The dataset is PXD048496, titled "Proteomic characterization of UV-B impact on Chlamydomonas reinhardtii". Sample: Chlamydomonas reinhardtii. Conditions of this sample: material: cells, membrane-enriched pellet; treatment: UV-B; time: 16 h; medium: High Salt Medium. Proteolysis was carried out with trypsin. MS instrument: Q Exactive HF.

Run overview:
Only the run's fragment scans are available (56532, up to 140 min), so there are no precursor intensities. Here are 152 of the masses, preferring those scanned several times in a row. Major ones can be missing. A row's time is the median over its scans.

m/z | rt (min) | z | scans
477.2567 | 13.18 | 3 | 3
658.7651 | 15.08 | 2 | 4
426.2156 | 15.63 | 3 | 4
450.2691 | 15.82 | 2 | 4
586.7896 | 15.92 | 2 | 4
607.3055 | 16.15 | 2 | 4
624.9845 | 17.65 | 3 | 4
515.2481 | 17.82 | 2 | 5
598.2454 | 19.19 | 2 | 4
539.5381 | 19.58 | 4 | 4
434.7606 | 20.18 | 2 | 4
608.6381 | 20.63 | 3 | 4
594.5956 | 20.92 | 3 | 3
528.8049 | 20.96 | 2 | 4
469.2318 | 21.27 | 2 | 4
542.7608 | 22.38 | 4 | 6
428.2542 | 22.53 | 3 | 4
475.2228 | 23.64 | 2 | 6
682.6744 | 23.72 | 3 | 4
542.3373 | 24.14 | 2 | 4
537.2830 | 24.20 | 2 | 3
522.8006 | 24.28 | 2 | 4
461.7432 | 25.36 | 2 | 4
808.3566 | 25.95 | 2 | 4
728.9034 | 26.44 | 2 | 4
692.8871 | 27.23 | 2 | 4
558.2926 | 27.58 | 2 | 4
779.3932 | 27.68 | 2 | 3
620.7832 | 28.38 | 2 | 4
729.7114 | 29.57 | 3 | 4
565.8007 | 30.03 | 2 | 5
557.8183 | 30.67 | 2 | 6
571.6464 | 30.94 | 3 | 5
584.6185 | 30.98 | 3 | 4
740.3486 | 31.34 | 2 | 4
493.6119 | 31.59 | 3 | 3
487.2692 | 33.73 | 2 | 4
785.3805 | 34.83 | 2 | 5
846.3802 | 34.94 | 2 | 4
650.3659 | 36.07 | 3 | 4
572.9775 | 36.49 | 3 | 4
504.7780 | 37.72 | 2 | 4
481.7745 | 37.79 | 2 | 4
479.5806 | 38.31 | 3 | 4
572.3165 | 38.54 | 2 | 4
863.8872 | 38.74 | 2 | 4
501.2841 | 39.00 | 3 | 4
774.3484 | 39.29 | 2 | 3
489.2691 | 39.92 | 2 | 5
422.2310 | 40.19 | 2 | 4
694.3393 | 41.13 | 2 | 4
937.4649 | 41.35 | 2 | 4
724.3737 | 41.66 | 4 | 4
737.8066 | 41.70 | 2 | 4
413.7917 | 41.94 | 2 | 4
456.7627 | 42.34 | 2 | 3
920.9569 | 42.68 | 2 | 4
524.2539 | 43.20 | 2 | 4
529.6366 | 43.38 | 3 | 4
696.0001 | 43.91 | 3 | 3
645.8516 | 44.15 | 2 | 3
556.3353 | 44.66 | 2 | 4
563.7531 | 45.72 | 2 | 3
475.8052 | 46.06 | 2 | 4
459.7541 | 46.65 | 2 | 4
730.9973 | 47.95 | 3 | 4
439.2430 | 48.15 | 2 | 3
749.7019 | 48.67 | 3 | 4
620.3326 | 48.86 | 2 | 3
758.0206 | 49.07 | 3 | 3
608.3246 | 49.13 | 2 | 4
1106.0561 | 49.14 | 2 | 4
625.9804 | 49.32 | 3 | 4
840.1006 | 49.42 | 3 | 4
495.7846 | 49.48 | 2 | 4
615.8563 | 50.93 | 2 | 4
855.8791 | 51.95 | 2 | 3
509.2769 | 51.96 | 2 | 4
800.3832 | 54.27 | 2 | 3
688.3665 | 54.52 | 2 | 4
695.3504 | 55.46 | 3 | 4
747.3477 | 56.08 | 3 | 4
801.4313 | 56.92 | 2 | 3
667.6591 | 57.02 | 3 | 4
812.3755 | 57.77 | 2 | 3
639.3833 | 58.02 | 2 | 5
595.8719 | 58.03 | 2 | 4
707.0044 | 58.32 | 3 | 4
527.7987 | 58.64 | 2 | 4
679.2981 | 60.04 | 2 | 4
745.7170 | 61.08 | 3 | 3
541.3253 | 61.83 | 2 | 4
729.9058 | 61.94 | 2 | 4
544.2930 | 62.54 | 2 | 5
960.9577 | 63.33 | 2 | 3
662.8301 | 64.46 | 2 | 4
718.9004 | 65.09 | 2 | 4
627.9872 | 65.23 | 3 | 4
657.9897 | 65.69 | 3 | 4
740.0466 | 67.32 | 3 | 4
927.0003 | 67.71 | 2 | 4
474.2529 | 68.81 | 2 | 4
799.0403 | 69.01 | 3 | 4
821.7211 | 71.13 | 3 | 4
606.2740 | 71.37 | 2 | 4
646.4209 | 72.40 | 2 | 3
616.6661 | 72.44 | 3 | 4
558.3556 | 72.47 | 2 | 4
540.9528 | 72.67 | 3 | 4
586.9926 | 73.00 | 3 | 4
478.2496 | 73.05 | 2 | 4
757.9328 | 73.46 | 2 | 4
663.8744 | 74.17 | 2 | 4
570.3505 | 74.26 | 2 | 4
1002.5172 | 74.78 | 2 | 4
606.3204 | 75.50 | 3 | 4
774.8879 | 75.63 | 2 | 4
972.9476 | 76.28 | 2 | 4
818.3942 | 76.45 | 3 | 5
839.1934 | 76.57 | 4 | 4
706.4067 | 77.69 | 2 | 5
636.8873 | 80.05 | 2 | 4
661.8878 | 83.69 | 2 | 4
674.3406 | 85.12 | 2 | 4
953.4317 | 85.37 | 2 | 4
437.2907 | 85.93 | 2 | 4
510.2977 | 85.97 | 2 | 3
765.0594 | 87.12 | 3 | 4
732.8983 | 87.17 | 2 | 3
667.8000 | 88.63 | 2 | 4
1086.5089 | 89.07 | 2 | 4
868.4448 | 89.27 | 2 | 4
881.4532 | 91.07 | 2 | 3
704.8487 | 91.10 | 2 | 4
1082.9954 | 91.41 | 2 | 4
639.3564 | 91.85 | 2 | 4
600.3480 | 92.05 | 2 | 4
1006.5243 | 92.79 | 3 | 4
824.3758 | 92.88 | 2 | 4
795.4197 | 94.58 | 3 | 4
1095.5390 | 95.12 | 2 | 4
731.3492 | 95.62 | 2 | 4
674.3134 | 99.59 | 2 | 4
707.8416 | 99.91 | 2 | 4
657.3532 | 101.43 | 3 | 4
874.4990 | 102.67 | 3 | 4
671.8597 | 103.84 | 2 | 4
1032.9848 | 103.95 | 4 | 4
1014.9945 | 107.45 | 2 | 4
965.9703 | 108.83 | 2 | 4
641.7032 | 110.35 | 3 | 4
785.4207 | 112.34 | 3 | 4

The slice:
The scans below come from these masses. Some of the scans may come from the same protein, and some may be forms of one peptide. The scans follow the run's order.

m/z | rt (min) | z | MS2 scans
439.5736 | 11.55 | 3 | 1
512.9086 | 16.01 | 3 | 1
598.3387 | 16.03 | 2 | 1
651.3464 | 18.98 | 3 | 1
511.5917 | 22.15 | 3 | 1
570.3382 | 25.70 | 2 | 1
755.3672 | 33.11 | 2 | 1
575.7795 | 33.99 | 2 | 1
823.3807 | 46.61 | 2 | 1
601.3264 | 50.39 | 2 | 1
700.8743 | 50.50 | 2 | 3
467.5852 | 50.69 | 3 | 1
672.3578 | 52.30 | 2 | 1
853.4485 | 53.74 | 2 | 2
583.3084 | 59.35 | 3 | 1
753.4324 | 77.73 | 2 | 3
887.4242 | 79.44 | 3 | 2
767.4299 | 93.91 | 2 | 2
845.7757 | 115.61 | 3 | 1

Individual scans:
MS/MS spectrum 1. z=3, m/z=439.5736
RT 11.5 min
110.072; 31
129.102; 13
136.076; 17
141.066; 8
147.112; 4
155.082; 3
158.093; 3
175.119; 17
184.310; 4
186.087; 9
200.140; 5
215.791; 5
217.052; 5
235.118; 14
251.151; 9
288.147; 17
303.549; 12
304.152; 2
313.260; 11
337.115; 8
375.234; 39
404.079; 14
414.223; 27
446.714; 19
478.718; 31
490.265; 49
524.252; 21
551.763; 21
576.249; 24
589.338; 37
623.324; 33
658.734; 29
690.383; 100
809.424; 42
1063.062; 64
Interpreted peaks: y1 +R (175.119); y3 +SI (375.234); y4 +D (490.265); y5 +V (589.338); y6 +T (690.383); b8^2 (414.223); y1-17 (158.093); y7-18 (809.424); internal-HP (235.118); internal-LH (251.151); imm H (110.072)
Candidate: ALHPAHTVDSIR - 0.90

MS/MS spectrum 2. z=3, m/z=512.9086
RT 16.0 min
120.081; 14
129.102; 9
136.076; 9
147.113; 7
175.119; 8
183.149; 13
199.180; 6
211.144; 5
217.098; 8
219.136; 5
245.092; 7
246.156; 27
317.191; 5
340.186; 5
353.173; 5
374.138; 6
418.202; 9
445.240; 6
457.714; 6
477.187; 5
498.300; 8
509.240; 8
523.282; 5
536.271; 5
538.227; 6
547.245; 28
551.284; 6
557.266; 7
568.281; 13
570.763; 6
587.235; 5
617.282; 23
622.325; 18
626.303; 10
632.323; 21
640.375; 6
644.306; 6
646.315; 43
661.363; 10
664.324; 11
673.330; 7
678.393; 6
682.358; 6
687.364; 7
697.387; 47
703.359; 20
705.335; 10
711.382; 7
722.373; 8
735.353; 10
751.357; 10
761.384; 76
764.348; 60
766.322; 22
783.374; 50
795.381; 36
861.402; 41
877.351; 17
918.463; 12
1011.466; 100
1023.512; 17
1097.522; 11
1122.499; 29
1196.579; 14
Interpreted peaks: y1 +R (175.119); y2 +A (246.156); y4 +GD (418.202); y5 +E (547.245); y6 +V (646.315); y7 +H (783.374); y8^2 +M (457.714); y9 +P (1011.466); y10^2 +E (570.763); y10-18 (1122.499); internal-PIE (340.186); internal-PIEPM (568.281); internal-PIEPMH (705.335)
Candidate: ADPIEPMHVEGDAR - 0.99

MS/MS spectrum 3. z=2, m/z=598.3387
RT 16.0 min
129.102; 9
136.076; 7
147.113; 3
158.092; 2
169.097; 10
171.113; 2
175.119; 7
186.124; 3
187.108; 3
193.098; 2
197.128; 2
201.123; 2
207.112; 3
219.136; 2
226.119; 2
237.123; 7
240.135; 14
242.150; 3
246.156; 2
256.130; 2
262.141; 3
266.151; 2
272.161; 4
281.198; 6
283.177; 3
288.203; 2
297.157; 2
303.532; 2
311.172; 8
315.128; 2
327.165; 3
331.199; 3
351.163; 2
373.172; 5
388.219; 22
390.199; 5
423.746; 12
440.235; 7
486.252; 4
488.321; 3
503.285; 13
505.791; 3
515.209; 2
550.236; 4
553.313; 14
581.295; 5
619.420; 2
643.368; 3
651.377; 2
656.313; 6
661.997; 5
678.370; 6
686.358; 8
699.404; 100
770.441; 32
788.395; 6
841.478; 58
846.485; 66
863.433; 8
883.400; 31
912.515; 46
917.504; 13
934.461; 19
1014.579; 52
Interpreted peaks: y1 +K (147.113); y2 +D (262.141); y3 +Q (390.199); y4 +L (503.285); y6 +PV (699.404); y7 +A (770.441); y8 +A (841.478); y9 +A (912.515); b2 +VS (187.108); y1-18 (129.102); y3-17 (373.172); y4-17 (486.252); b2-18 (169.097); b3-18 (266.151); b10-17 (917.504); internal-PV (197.128); internal-PAA (240.135); internal-LQ (242.150); internal-SPA (256.130); internal-PAAA (311.172); internal-SPAA (327.165)
Candidate: VSPAAAPVLQDK - 0.99

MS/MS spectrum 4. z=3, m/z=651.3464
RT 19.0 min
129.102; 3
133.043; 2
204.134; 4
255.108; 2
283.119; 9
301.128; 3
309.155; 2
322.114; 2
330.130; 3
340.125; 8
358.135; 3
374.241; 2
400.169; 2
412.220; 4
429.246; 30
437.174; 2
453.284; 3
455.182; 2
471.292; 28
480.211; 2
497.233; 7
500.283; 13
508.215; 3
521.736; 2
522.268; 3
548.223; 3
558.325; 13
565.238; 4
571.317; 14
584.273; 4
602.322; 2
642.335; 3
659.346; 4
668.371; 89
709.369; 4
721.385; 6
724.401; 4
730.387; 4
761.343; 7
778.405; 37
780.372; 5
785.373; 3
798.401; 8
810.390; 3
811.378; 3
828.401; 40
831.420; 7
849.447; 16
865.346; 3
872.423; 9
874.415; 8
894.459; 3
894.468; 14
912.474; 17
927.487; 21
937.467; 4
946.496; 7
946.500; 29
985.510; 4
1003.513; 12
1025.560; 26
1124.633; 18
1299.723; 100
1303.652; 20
Interpreted peaks: y4 (429.246); y5 +A (500.283); y6 +A (571.317); y7 +P (668.371); y8 +C[Carbamidomethyl] (828.401); b7 (724.401); b9 +ST (912.474); b10 +L (1025.560); b11 +V (1124.633); y1-18 (129.102); y4-17 (412.220); y8-17 (811.378); b9-18 (894.468); b18-18^2 (894.459); internal-PDQGV (497.233); internal-PAAPNA (522.268); imm C(cam) (133.043)
Candidate: VKPDQGVSTLVC[Carbamidomethyl]PAAPNAK - 0.90

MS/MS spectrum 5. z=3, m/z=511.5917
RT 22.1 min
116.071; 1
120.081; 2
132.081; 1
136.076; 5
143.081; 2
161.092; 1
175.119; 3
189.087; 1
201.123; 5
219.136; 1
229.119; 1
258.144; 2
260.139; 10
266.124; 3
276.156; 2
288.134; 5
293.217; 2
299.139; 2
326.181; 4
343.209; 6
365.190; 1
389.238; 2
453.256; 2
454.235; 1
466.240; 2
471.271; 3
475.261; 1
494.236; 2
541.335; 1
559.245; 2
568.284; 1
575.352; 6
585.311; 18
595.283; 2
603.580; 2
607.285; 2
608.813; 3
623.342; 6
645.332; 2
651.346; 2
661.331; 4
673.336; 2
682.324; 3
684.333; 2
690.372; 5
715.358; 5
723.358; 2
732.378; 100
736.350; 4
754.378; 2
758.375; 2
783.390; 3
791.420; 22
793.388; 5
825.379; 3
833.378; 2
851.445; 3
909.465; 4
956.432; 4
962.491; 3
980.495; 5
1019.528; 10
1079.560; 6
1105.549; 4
Interpreted peaks: y2 +EK (276.156); y3 +L (389.238); y5 +AY (623.342); y7 +VE (851.445); y8 +E (980.495); y9 +V (1079.560); y10^2 +H (608.813); y13^2 +TAG (723.358); b2 +ST (189.087); b7 (682.324); y2-18 (258.144); y8-18 (962.491); b4-18 (299.139); a2 (161.092); imm Y (136.076)
Candidate: STAGHVEVEAYLEK - 0.90

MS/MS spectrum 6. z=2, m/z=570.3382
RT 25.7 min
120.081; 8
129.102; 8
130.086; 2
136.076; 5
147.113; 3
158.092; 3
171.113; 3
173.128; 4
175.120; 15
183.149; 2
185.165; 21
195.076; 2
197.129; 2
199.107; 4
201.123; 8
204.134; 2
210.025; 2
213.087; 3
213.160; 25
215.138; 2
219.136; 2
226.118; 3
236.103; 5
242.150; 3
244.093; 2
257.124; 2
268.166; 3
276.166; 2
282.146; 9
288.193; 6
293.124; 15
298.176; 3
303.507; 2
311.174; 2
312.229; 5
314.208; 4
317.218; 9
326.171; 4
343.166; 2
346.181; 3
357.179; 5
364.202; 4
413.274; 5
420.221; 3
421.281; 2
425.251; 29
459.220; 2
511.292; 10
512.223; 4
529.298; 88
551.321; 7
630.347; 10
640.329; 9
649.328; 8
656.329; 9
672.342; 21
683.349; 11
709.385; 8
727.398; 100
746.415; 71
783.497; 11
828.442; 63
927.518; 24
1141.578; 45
Interpreted peaks: y1 +K (147.113); y2 +G (204.134); y3 +L (317.218); y5 +PD (529.298); y6 +T (630.347); y7 +P (727.398); y7^2 (364.202); y8 +T (828.442); y9 +V (927.518); b2 +VL (213.160); b3 +V (312.229); b4 +T (413.274); y1-18 (129.102); y1-17 (130.086); y5-18 (511.292); y7-18 (709.385); a2 (185.165); internal-LG (171.113); internal-VT-28 (173.128); internal-TP (199.107); internal-VT (201.123); internal-PD (213.087); internal-VTP (298.176); internal-LVT (314.208); internal-PDL (326.171)
Candidate: VLVTPTPDLGK - 0.99

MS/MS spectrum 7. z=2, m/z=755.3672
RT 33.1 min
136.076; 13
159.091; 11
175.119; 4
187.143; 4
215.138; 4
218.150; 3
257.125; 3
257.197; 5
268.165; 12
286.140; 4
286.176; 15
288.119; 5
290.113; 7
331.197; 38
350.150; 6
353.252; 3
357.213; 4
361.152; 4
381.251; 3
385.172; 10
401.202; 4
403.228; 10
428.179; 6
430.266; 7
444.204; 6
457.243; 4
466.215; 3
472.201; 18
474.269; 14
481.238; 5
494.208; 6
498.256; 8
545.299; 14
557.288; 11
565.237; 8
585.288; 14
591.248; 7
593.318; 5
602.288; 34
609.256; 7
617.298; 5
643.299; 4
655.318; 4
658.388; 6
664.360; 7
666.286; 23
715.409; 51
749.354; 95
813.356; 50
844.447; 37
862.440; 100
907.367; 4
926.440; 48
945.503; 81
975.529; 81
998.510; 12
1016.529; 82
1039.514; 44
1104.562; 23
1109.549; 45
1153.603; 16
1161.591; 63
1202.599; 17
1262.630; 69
Interpreted peaks: y2 +AK (218.150); y4 +NA (403.228); y5 +A (474.269); y6 +A (545.299); y7 +L (658.388); y8 +G (715.409); y9 +E (844.447); y10 +T (945.503); y11 +A (1016.529); y12 +W (1202.599); b4 (494.208); b5 +A (565.237); b6 +T (666.286); y5-17 (457.243); y11-18 (998.510); b3-18 (290.113); internal-AAN (257.125); internal-TEG (288.119); internal-TEGL (401.202); imm Y (136.076); imm W (159.091)
Candidate: GSYWATEGLAANAAK - 0.99
Probable co-eluting peptide: SPTGEIIFGGETM[Oxidation]R/2 at m/z 755.86, with y1 (175.119); b3 (286.140); b5 (472.201); b6 (585.288); y7 (813.356); y8 (926.440); y9 (1039.514)

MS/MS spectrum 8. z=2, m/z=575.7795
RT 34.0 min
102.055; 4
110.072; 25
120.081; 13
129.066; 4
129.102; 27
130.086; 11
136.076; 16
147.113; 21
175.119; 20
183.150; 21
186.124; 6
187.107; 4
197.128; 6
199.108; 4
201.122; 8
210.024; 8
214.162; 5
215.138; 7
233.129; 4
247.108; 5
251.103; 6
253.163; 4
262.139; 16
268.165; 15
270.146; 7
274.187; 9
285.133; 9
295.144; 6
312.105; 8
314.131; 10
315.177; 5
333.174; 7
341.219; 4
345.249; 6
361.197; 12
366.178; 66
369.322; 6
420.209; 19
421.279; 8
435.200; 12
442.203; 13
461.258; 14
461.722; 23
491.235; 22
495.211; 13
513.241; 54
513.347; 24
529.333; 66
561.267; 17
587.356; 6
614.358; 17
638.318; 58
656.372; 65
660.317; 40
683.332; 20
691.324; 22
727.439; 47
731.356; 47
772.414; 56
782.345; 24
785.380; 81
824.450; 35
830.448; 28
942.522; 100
Interpreted peaks: y1 +K (147.113); y2 +D (262.139); y3 +A (333.174); y4 +S (420.209); y6 +FA (638.318); y7 +F (785.380); y8^2 +H (461.722); b3 +[Formyl]-TVH (366.178); b4 +F (513.241); b5 +F (660.317); b6 +A (731.356); y1-18 (129.102); y1-17 (130.086); a1 (102.055); a2 (201.122); imm H (110.072); imm F (120.081)
Candidate: [Formyl]-TVHFFASADK - 0.90

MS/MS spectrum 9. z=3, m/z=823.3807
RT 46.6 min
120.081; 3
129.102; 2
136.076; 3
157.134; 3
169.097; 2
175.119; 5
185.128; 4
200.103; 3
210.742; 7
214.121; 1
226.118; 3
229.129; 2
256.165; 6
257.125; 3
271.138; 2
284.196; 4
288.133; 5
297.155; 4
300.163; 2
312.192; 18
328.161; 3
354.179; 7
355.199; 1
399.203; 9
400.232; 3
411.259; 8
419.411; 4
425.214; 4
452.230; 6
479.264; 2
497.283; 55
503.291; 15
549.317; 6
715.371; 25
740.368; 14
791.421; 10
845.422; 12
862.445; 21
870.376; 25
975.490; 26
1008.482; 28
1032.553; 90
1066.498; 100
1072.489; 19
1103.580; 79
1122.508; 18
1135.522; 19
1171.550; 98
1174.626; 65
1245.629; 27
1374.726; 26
Interpreted peaks: no ion series assigned
Candidate: no confident match
Some peaks fit a peptide that may have been co-isolated: AAGAGAAAAGLFPDSLQR/2 at m/z 822.43, with y1 (175.119); b3 (200.103); b4 (271.138); b5 (328.161); y4 (503.291); y6 (715.371); y7 (862.445); y9 (1032.553); y10 (1103.580); y11 (1174.626)

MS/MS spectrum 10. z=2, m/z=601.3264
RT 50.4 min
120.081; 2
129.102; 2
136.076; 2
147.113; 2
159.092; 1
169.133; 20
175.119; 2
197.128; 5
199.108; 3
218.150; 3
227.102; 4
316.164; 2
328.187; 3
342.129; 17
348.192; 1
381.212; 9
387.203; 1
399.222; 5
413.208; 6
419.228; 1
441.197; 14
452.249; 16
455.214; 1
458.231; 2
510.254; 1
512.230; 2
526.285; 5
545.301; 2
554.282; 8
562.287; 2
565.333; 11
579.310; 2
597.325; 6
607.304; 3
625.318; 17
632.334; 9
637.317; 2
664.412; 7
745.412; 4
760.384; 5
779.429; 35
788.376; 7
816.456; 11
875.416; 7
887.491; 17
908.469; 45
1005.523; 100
Interpreted peaks: y1 +K (147.113); y2 +A (218.150); y3 +Y (381.212); y4 +A (452.249); y5 +L (565.333); y7 +DV (779.429); y8 +E (908.469); y9 +P (1005.523); b2 +PV (197.128); b6 (637.317); y1-18 (129.102); a2 (169.133); internal-PE-28 (199.108); internal-PE (227.102); internal-DVL (328.187); internal-PED (342.129); internal-LAY (348.192); internal-DVLA (399.222); internal-LAYA (419.228); internal-VPED (441.197); internal-PEDVL (554.282); internal-PEDVLA (625.318); imm Y (136.076)
Candidate: PVPEDVLAYAK - 0.99

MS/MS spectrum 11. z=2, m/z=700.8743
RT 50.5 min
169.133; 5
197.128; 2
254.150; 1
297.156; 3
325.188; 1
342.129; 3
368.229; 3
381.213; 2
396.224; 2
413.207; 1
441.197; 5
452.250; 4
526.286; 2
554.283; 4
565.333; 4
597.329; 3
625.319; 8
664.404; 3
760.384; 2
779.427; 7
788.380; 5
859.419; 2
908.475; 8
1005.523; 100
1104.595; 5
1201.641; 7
Against scan 10, this peptide measures about 199.10 Da heavier. Shared peaks include that scan's y3, y4, y5, y7, y8 and y9. Moved by the same mass: that scan's b2 to 396.224 (b5 here).
Interpreted peaks: y3 +YAK (381.213); y4 +A (452.250); y5 +L (565.333); y6 +V (664.404); y7 +D (779.427); y8 +E (908.475); y9 +P (1005.523); y10 +V (1104.595); y11 +P (1201.641); b4 (297.156); b5 +V (396.224); a5 (368.229); internal-PV-28 (169.133); internal-PV (197.128); internal-GAPV (325.188); internal-PED (342.129); internal-VPED (441.197); internal-PEDVL (554.283); internal-PEDVLA (625.319)
Candidate: AGAPVPEDVLAYAK - 0.99

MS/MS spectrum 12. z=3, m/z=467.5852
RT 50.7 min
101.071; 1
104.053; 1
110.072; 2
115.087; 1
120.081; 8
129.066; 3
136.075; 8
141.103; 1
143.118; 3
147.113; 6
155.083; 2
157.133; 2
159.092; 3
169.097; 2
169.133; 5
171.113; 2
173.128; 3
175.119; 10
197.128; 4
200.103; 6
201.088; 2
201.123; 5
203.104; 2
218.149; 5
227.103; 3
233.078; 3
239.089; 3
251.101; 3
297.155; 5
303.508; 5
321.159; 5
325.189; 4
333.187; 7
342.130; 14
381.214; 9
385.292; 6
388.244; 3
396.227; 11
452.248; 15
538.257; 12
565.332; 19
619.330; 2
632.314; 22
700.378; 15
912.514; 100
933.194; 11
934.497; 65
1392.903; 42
The same neutral mass as scan 11, in a different charge state and at about the same time. The peaks in common include that scan's b4, b5, y3, y4 and y5.
Interpreted peaks: y1 +K (147.113); y2 +A (218.149); y3 +Y (381.214); y4 +A (452.248); y5 +L (565.332); b2 +AG (129.066); b3 +A (200.103); b4 +P (297.155); b5 +V (396.227); y2-17 (201.123); a2 (101.071); imm Y (136.075)
Candidate: AGAPVPEDVLAYAK - 0.99

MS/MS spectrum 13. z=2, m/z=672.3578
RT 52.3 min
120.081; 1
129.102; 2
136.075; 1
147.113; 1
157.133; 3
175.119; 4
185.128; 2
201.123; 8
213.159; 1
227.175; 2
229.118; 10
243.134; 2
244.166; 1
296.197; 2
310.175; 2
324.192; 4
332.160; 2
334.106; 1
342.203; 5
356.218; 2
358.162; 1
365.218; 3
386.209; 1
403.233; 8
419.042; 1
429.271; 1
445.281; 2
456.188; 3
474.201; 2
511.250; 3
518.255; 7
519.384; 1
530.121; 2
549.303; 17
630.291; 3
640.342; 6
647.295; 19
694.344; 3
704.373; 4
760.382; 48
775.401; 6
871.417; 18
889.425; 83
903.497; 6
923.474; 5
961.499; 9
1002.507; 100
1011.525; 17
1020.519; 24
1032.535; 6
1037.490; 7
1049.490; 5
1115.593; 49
Interpreted peaks: y1 +R (175.119); y3 +VE (403.233); y4 +D (518.255); y5 +E (647.295); y6 +L (760.382); y7 +E (889.425); y8 +L (1002.507); y9 +I (1115.593); b2 +EV (229.118); b3 +I (342.203); y7-18 (871.417); b3-18 (324.192); b8-18 (923.474); a2 (201.123); internal-VI (213.159); internal-IL (227.175); internal-LE (243.134); internal-ILE (356.218); internal-LED (358.162)
Candidate: EVILELEDVER - 0.99

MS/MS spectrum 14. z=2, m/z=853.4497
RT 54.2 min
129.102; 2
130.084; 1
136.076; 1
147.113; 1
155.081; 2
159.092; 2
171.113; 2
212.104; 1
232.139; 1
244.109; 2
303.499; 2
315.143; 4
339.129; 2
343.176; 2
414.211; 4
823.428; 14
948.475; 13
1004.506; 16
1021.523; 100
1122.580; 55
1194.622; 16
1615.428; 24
Interpreted peaks: y1 +K (147.113); y8 (823.428); y10 +PT (1021.523); y11 +T (1122.580); b2 +VA (171.113); y1-18 (129.102); y1-17 (130.084); y10-17 (1004.506); internal-GW (244.109); internal-GWA (315.143); internal-VGW (343.176); internal-AVGW (414.211); imm W (159.092)
Candidate: VAVGWATPTGTGFNSLK - 0.90

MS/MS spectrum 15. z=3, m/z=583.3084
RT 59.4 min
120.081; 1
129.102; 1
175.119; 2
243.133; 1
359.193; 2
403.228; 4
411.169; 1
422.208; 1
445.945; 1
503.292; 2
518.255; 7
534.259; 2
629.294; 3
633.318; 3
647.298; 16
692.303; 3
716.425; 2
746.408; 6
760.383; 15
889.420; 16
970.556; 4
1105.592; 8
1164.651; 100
Relative to scan 13, this peptide measures about 404.20 Da heavier. The peaks in common include scan 13's y1, y3, y4, y5, y6 and y7. Moved by the same mass: scan 13's b2 to 633.318 (b5 here), b3 to 746.408 (b6 here).
Interpreted peaks: y1 +R (175.119); y3 +VE (403.228); y4 +D (518.255); y5 +E (647.298); y6 +L (760.383); y7 +E (889.420); b4 (534.259); b5 +V (633.318); b6 +I (746.408); y5-18 (629.294); imm F (120.081)
Candidate: FEKEVILELEDVER - 0.99

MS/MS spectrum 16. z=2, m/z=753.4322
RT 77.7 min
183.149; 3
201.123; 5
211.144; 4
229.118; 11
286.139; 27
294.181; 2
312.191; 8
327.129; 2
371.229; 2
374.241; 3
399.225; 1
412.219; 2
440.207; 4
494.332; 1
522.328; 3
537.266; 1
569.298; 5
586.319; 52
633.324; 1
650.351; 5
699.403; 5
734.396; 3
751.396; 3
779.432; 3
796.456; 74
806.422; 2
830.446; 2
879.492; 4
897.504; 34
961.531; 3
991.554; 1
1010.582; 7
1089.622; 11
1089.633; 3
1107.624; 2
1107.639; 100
Interpreted peaks: y3 +NLK (374.241); y5 +PD (586.319); y6 +L (699.403); y7 +P (796.456); y8 +T (897.504); y9 +L (1010.582); y10 +P (1107.639); b2 +DL (229.118); b3 +G (286.139); b4 +L (399.225); y5-17 (569.298); y7-17 (779.432); y8-18 (879.492); y10-18 (1089.633); a2 (201.123); a4 (371.229); internal-LP-28 (183.149); internal-LP (211.144); internal-PLT-18 (294.181); internal-PLT (312.191); internal-PDN (327.129); internal-PLTPL (522.328); internal-PLPDN (537.266); internal-PLPDNL (650.351)
Candidate: DLGLPLTPLPDNLK - 0.99

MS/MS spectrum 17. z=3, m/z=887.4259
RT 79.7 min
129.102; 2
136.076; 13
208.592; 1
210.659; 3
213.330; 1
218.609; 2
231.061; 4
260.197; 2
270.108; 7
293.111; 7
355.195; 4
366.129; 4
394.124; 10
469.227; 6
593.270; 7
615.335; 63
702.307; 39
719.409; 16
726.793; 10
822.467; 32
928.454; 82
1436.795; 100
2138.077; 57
Interpreted peaks: y2 +LK (260.197); y5 +PEE (615.335); y8 +PTD (928.454); y13 (1436.795); y20 (2138.077); b2 +DD (231.061); b3 +Y (394.124); y1-18 (129.102); a3 (366.129); internal-PGD (270.108); internal-YE (293.111); internal-PEEL (469.227); imm Y (136.076)
Candidate: DDYEPGDLGFDPLGLKPTDPEELK - 0.90

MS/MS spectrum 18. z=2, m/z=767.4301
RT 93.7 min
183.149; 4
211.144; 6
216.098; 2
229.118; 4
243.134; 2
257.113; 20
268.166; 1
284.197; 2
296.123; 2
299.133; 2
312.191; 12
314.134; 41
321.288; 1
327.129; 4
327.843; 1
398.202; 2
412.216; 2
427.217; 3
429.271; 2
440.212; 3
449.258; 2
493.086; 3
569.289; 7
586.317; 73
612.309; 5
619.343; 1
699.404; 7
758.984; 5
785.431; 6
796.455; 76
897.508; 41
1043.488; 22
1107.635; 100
Compared with scan 16, this peptide measures about 28.00 Da heavier. The peaks in common include scan 16's y5, y6, y7, y8 and y10. Moved by the same mass: that scan's b2 to 257.113, b3 to 314.134, b4 to 427.217.
Interpreted peaks: y5 (586.317); y6 +L (699.404); y7 +P (796.455); y8 +T (897.508); y8^2 (449.258); y10 +PL (1107.635); b2 +[Formyl]-DL (257.113); b3 +G (314.134); b4 +L (427.217); y5-17 (569.289); b3-18 (296.123); b6-18 (619.343); a2 (229.118); internal-LP-28 (183.149); internal-LP (211.144); internal-GLP (268.166); internal-LGL (284.197); internal-PLT (312.191); internal-PDN (327.129); internal-LPDN (440.212)
Candidate: [Formyl]-DLGLPLTPLPDNLK - 0.85; or none of these - 0.15

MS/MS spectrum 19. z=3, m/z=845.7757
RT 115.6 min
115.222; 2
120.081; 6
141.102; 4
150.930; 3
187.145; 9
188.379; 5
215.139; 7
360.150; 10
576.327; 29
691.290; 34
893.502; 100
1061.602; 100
Interpreted peaks: y6 (576.327); y9 +GFL (893.502); y11 +PA (1061.602); b2 +TL (215.139); a2 (187.145); imm F (120.081)
Candidate: TLPGVTAPFDNVFDPAGFLATASVK - 0.60; or none of these - 0.40

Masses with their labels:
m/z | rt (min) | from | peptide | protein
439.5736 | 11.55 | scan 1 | ALHPAHTVDSIR | Quinolinate synthase, chloroplastic (A0A2K3DLZ0)
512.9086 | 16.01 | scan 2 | ADPIEPMHVEGDAR | NAD-dependent epimerase/dehydratase domain-containing protein (A8IIK4)
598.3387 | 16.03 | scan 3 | VSPAAAPVLQDK | Metaxin (A0A2K3DXJ3)
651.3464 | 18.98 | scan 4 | VKPDQGVSTLVC[Carbamidomethyl]PAAPNAK | Hydroxyproline-rich cell wall protein (A0A2K3CSG2)
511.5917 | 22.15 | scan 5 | STAGHVEVEAYLEK | NAD-dependent epimerase/dehydratase domain-containing protein (A8IIK4)
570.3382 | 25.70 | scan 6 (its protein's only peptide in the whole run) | VLVTPTPDLGK | 26S proteasome non-ATPase regulatory subunit 4 homolog (A0A2K3CTP8) (rests on one peptide)
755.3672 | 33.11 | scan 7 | GSYWATEGLAANAAK | Hydroxyproline-rich cell wall protein (A0A2K3CSG2)
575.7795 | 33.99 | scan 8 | [Formyl]-TVHFFASADK | NAD-dependent epimerase/dehydratase domain-containing protein (A8IIK4)
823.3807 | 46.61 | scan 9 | unknown | -
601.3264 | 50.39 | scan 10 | PVPEDVLAYAK | LHCSR1
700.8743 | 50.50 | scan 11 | AGAPVPEDVLAYAK | LHCSR1
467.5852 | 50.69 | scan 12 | AGAPVPEDVLAYAK | LHCSR1
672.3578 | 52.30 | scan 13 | EVILELEDVER | LHCSR1
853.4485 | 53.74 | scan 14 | VAVGWATPTGTGFNSLK | LHCSR1 (or a close relative)
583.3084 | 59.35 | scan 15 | FEKEVILELEDVER | LHCSR1
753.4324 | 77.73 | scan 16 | DLGLPLTPLPDNLK | LHCSR1
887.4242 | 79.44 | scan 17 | DDYEPGDLGFDPLGLKPTDPEELK | LHCSR1 (or a close relative)
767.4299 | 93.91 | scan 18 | [Formyl]-DLGLPLTPLPDNLK | LHCSR1
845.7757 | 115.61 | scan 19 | TLPGVTAPFDNVFDPAGFLATASVK (uncertain) | LHCSR1, if the peptide is right

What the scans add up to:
- Scans 2, 5 and 8: 3 peptides of NAD-dependent epimerase/dehydratase domain-containing protein (CHLRE_10g440050v5, A8IIK4). These scans cover residues 146-159, 161-174 and 296-305 of its 439 residues.
- Scans 4 and 7: 2 peptides of Hydroxyproline-rich cell wall protein (CHLRE_16g693500v5, A0A2K3CSG2). These scans cover residues 79-93 and 163-181 of its 421 residues.
- Scans 10, 11, 12, 13, 14, 15, 16, 17 and 18: 7 peptides of Light-harvesting complex stress-related protein 1, chloroplastic (LHCSR1, P93664). These scans cover residues 34-47, 145-185 and 224-251 of its 253 residues. 2 of the peptides could also come from a close relative. Scan 19 may belong here too.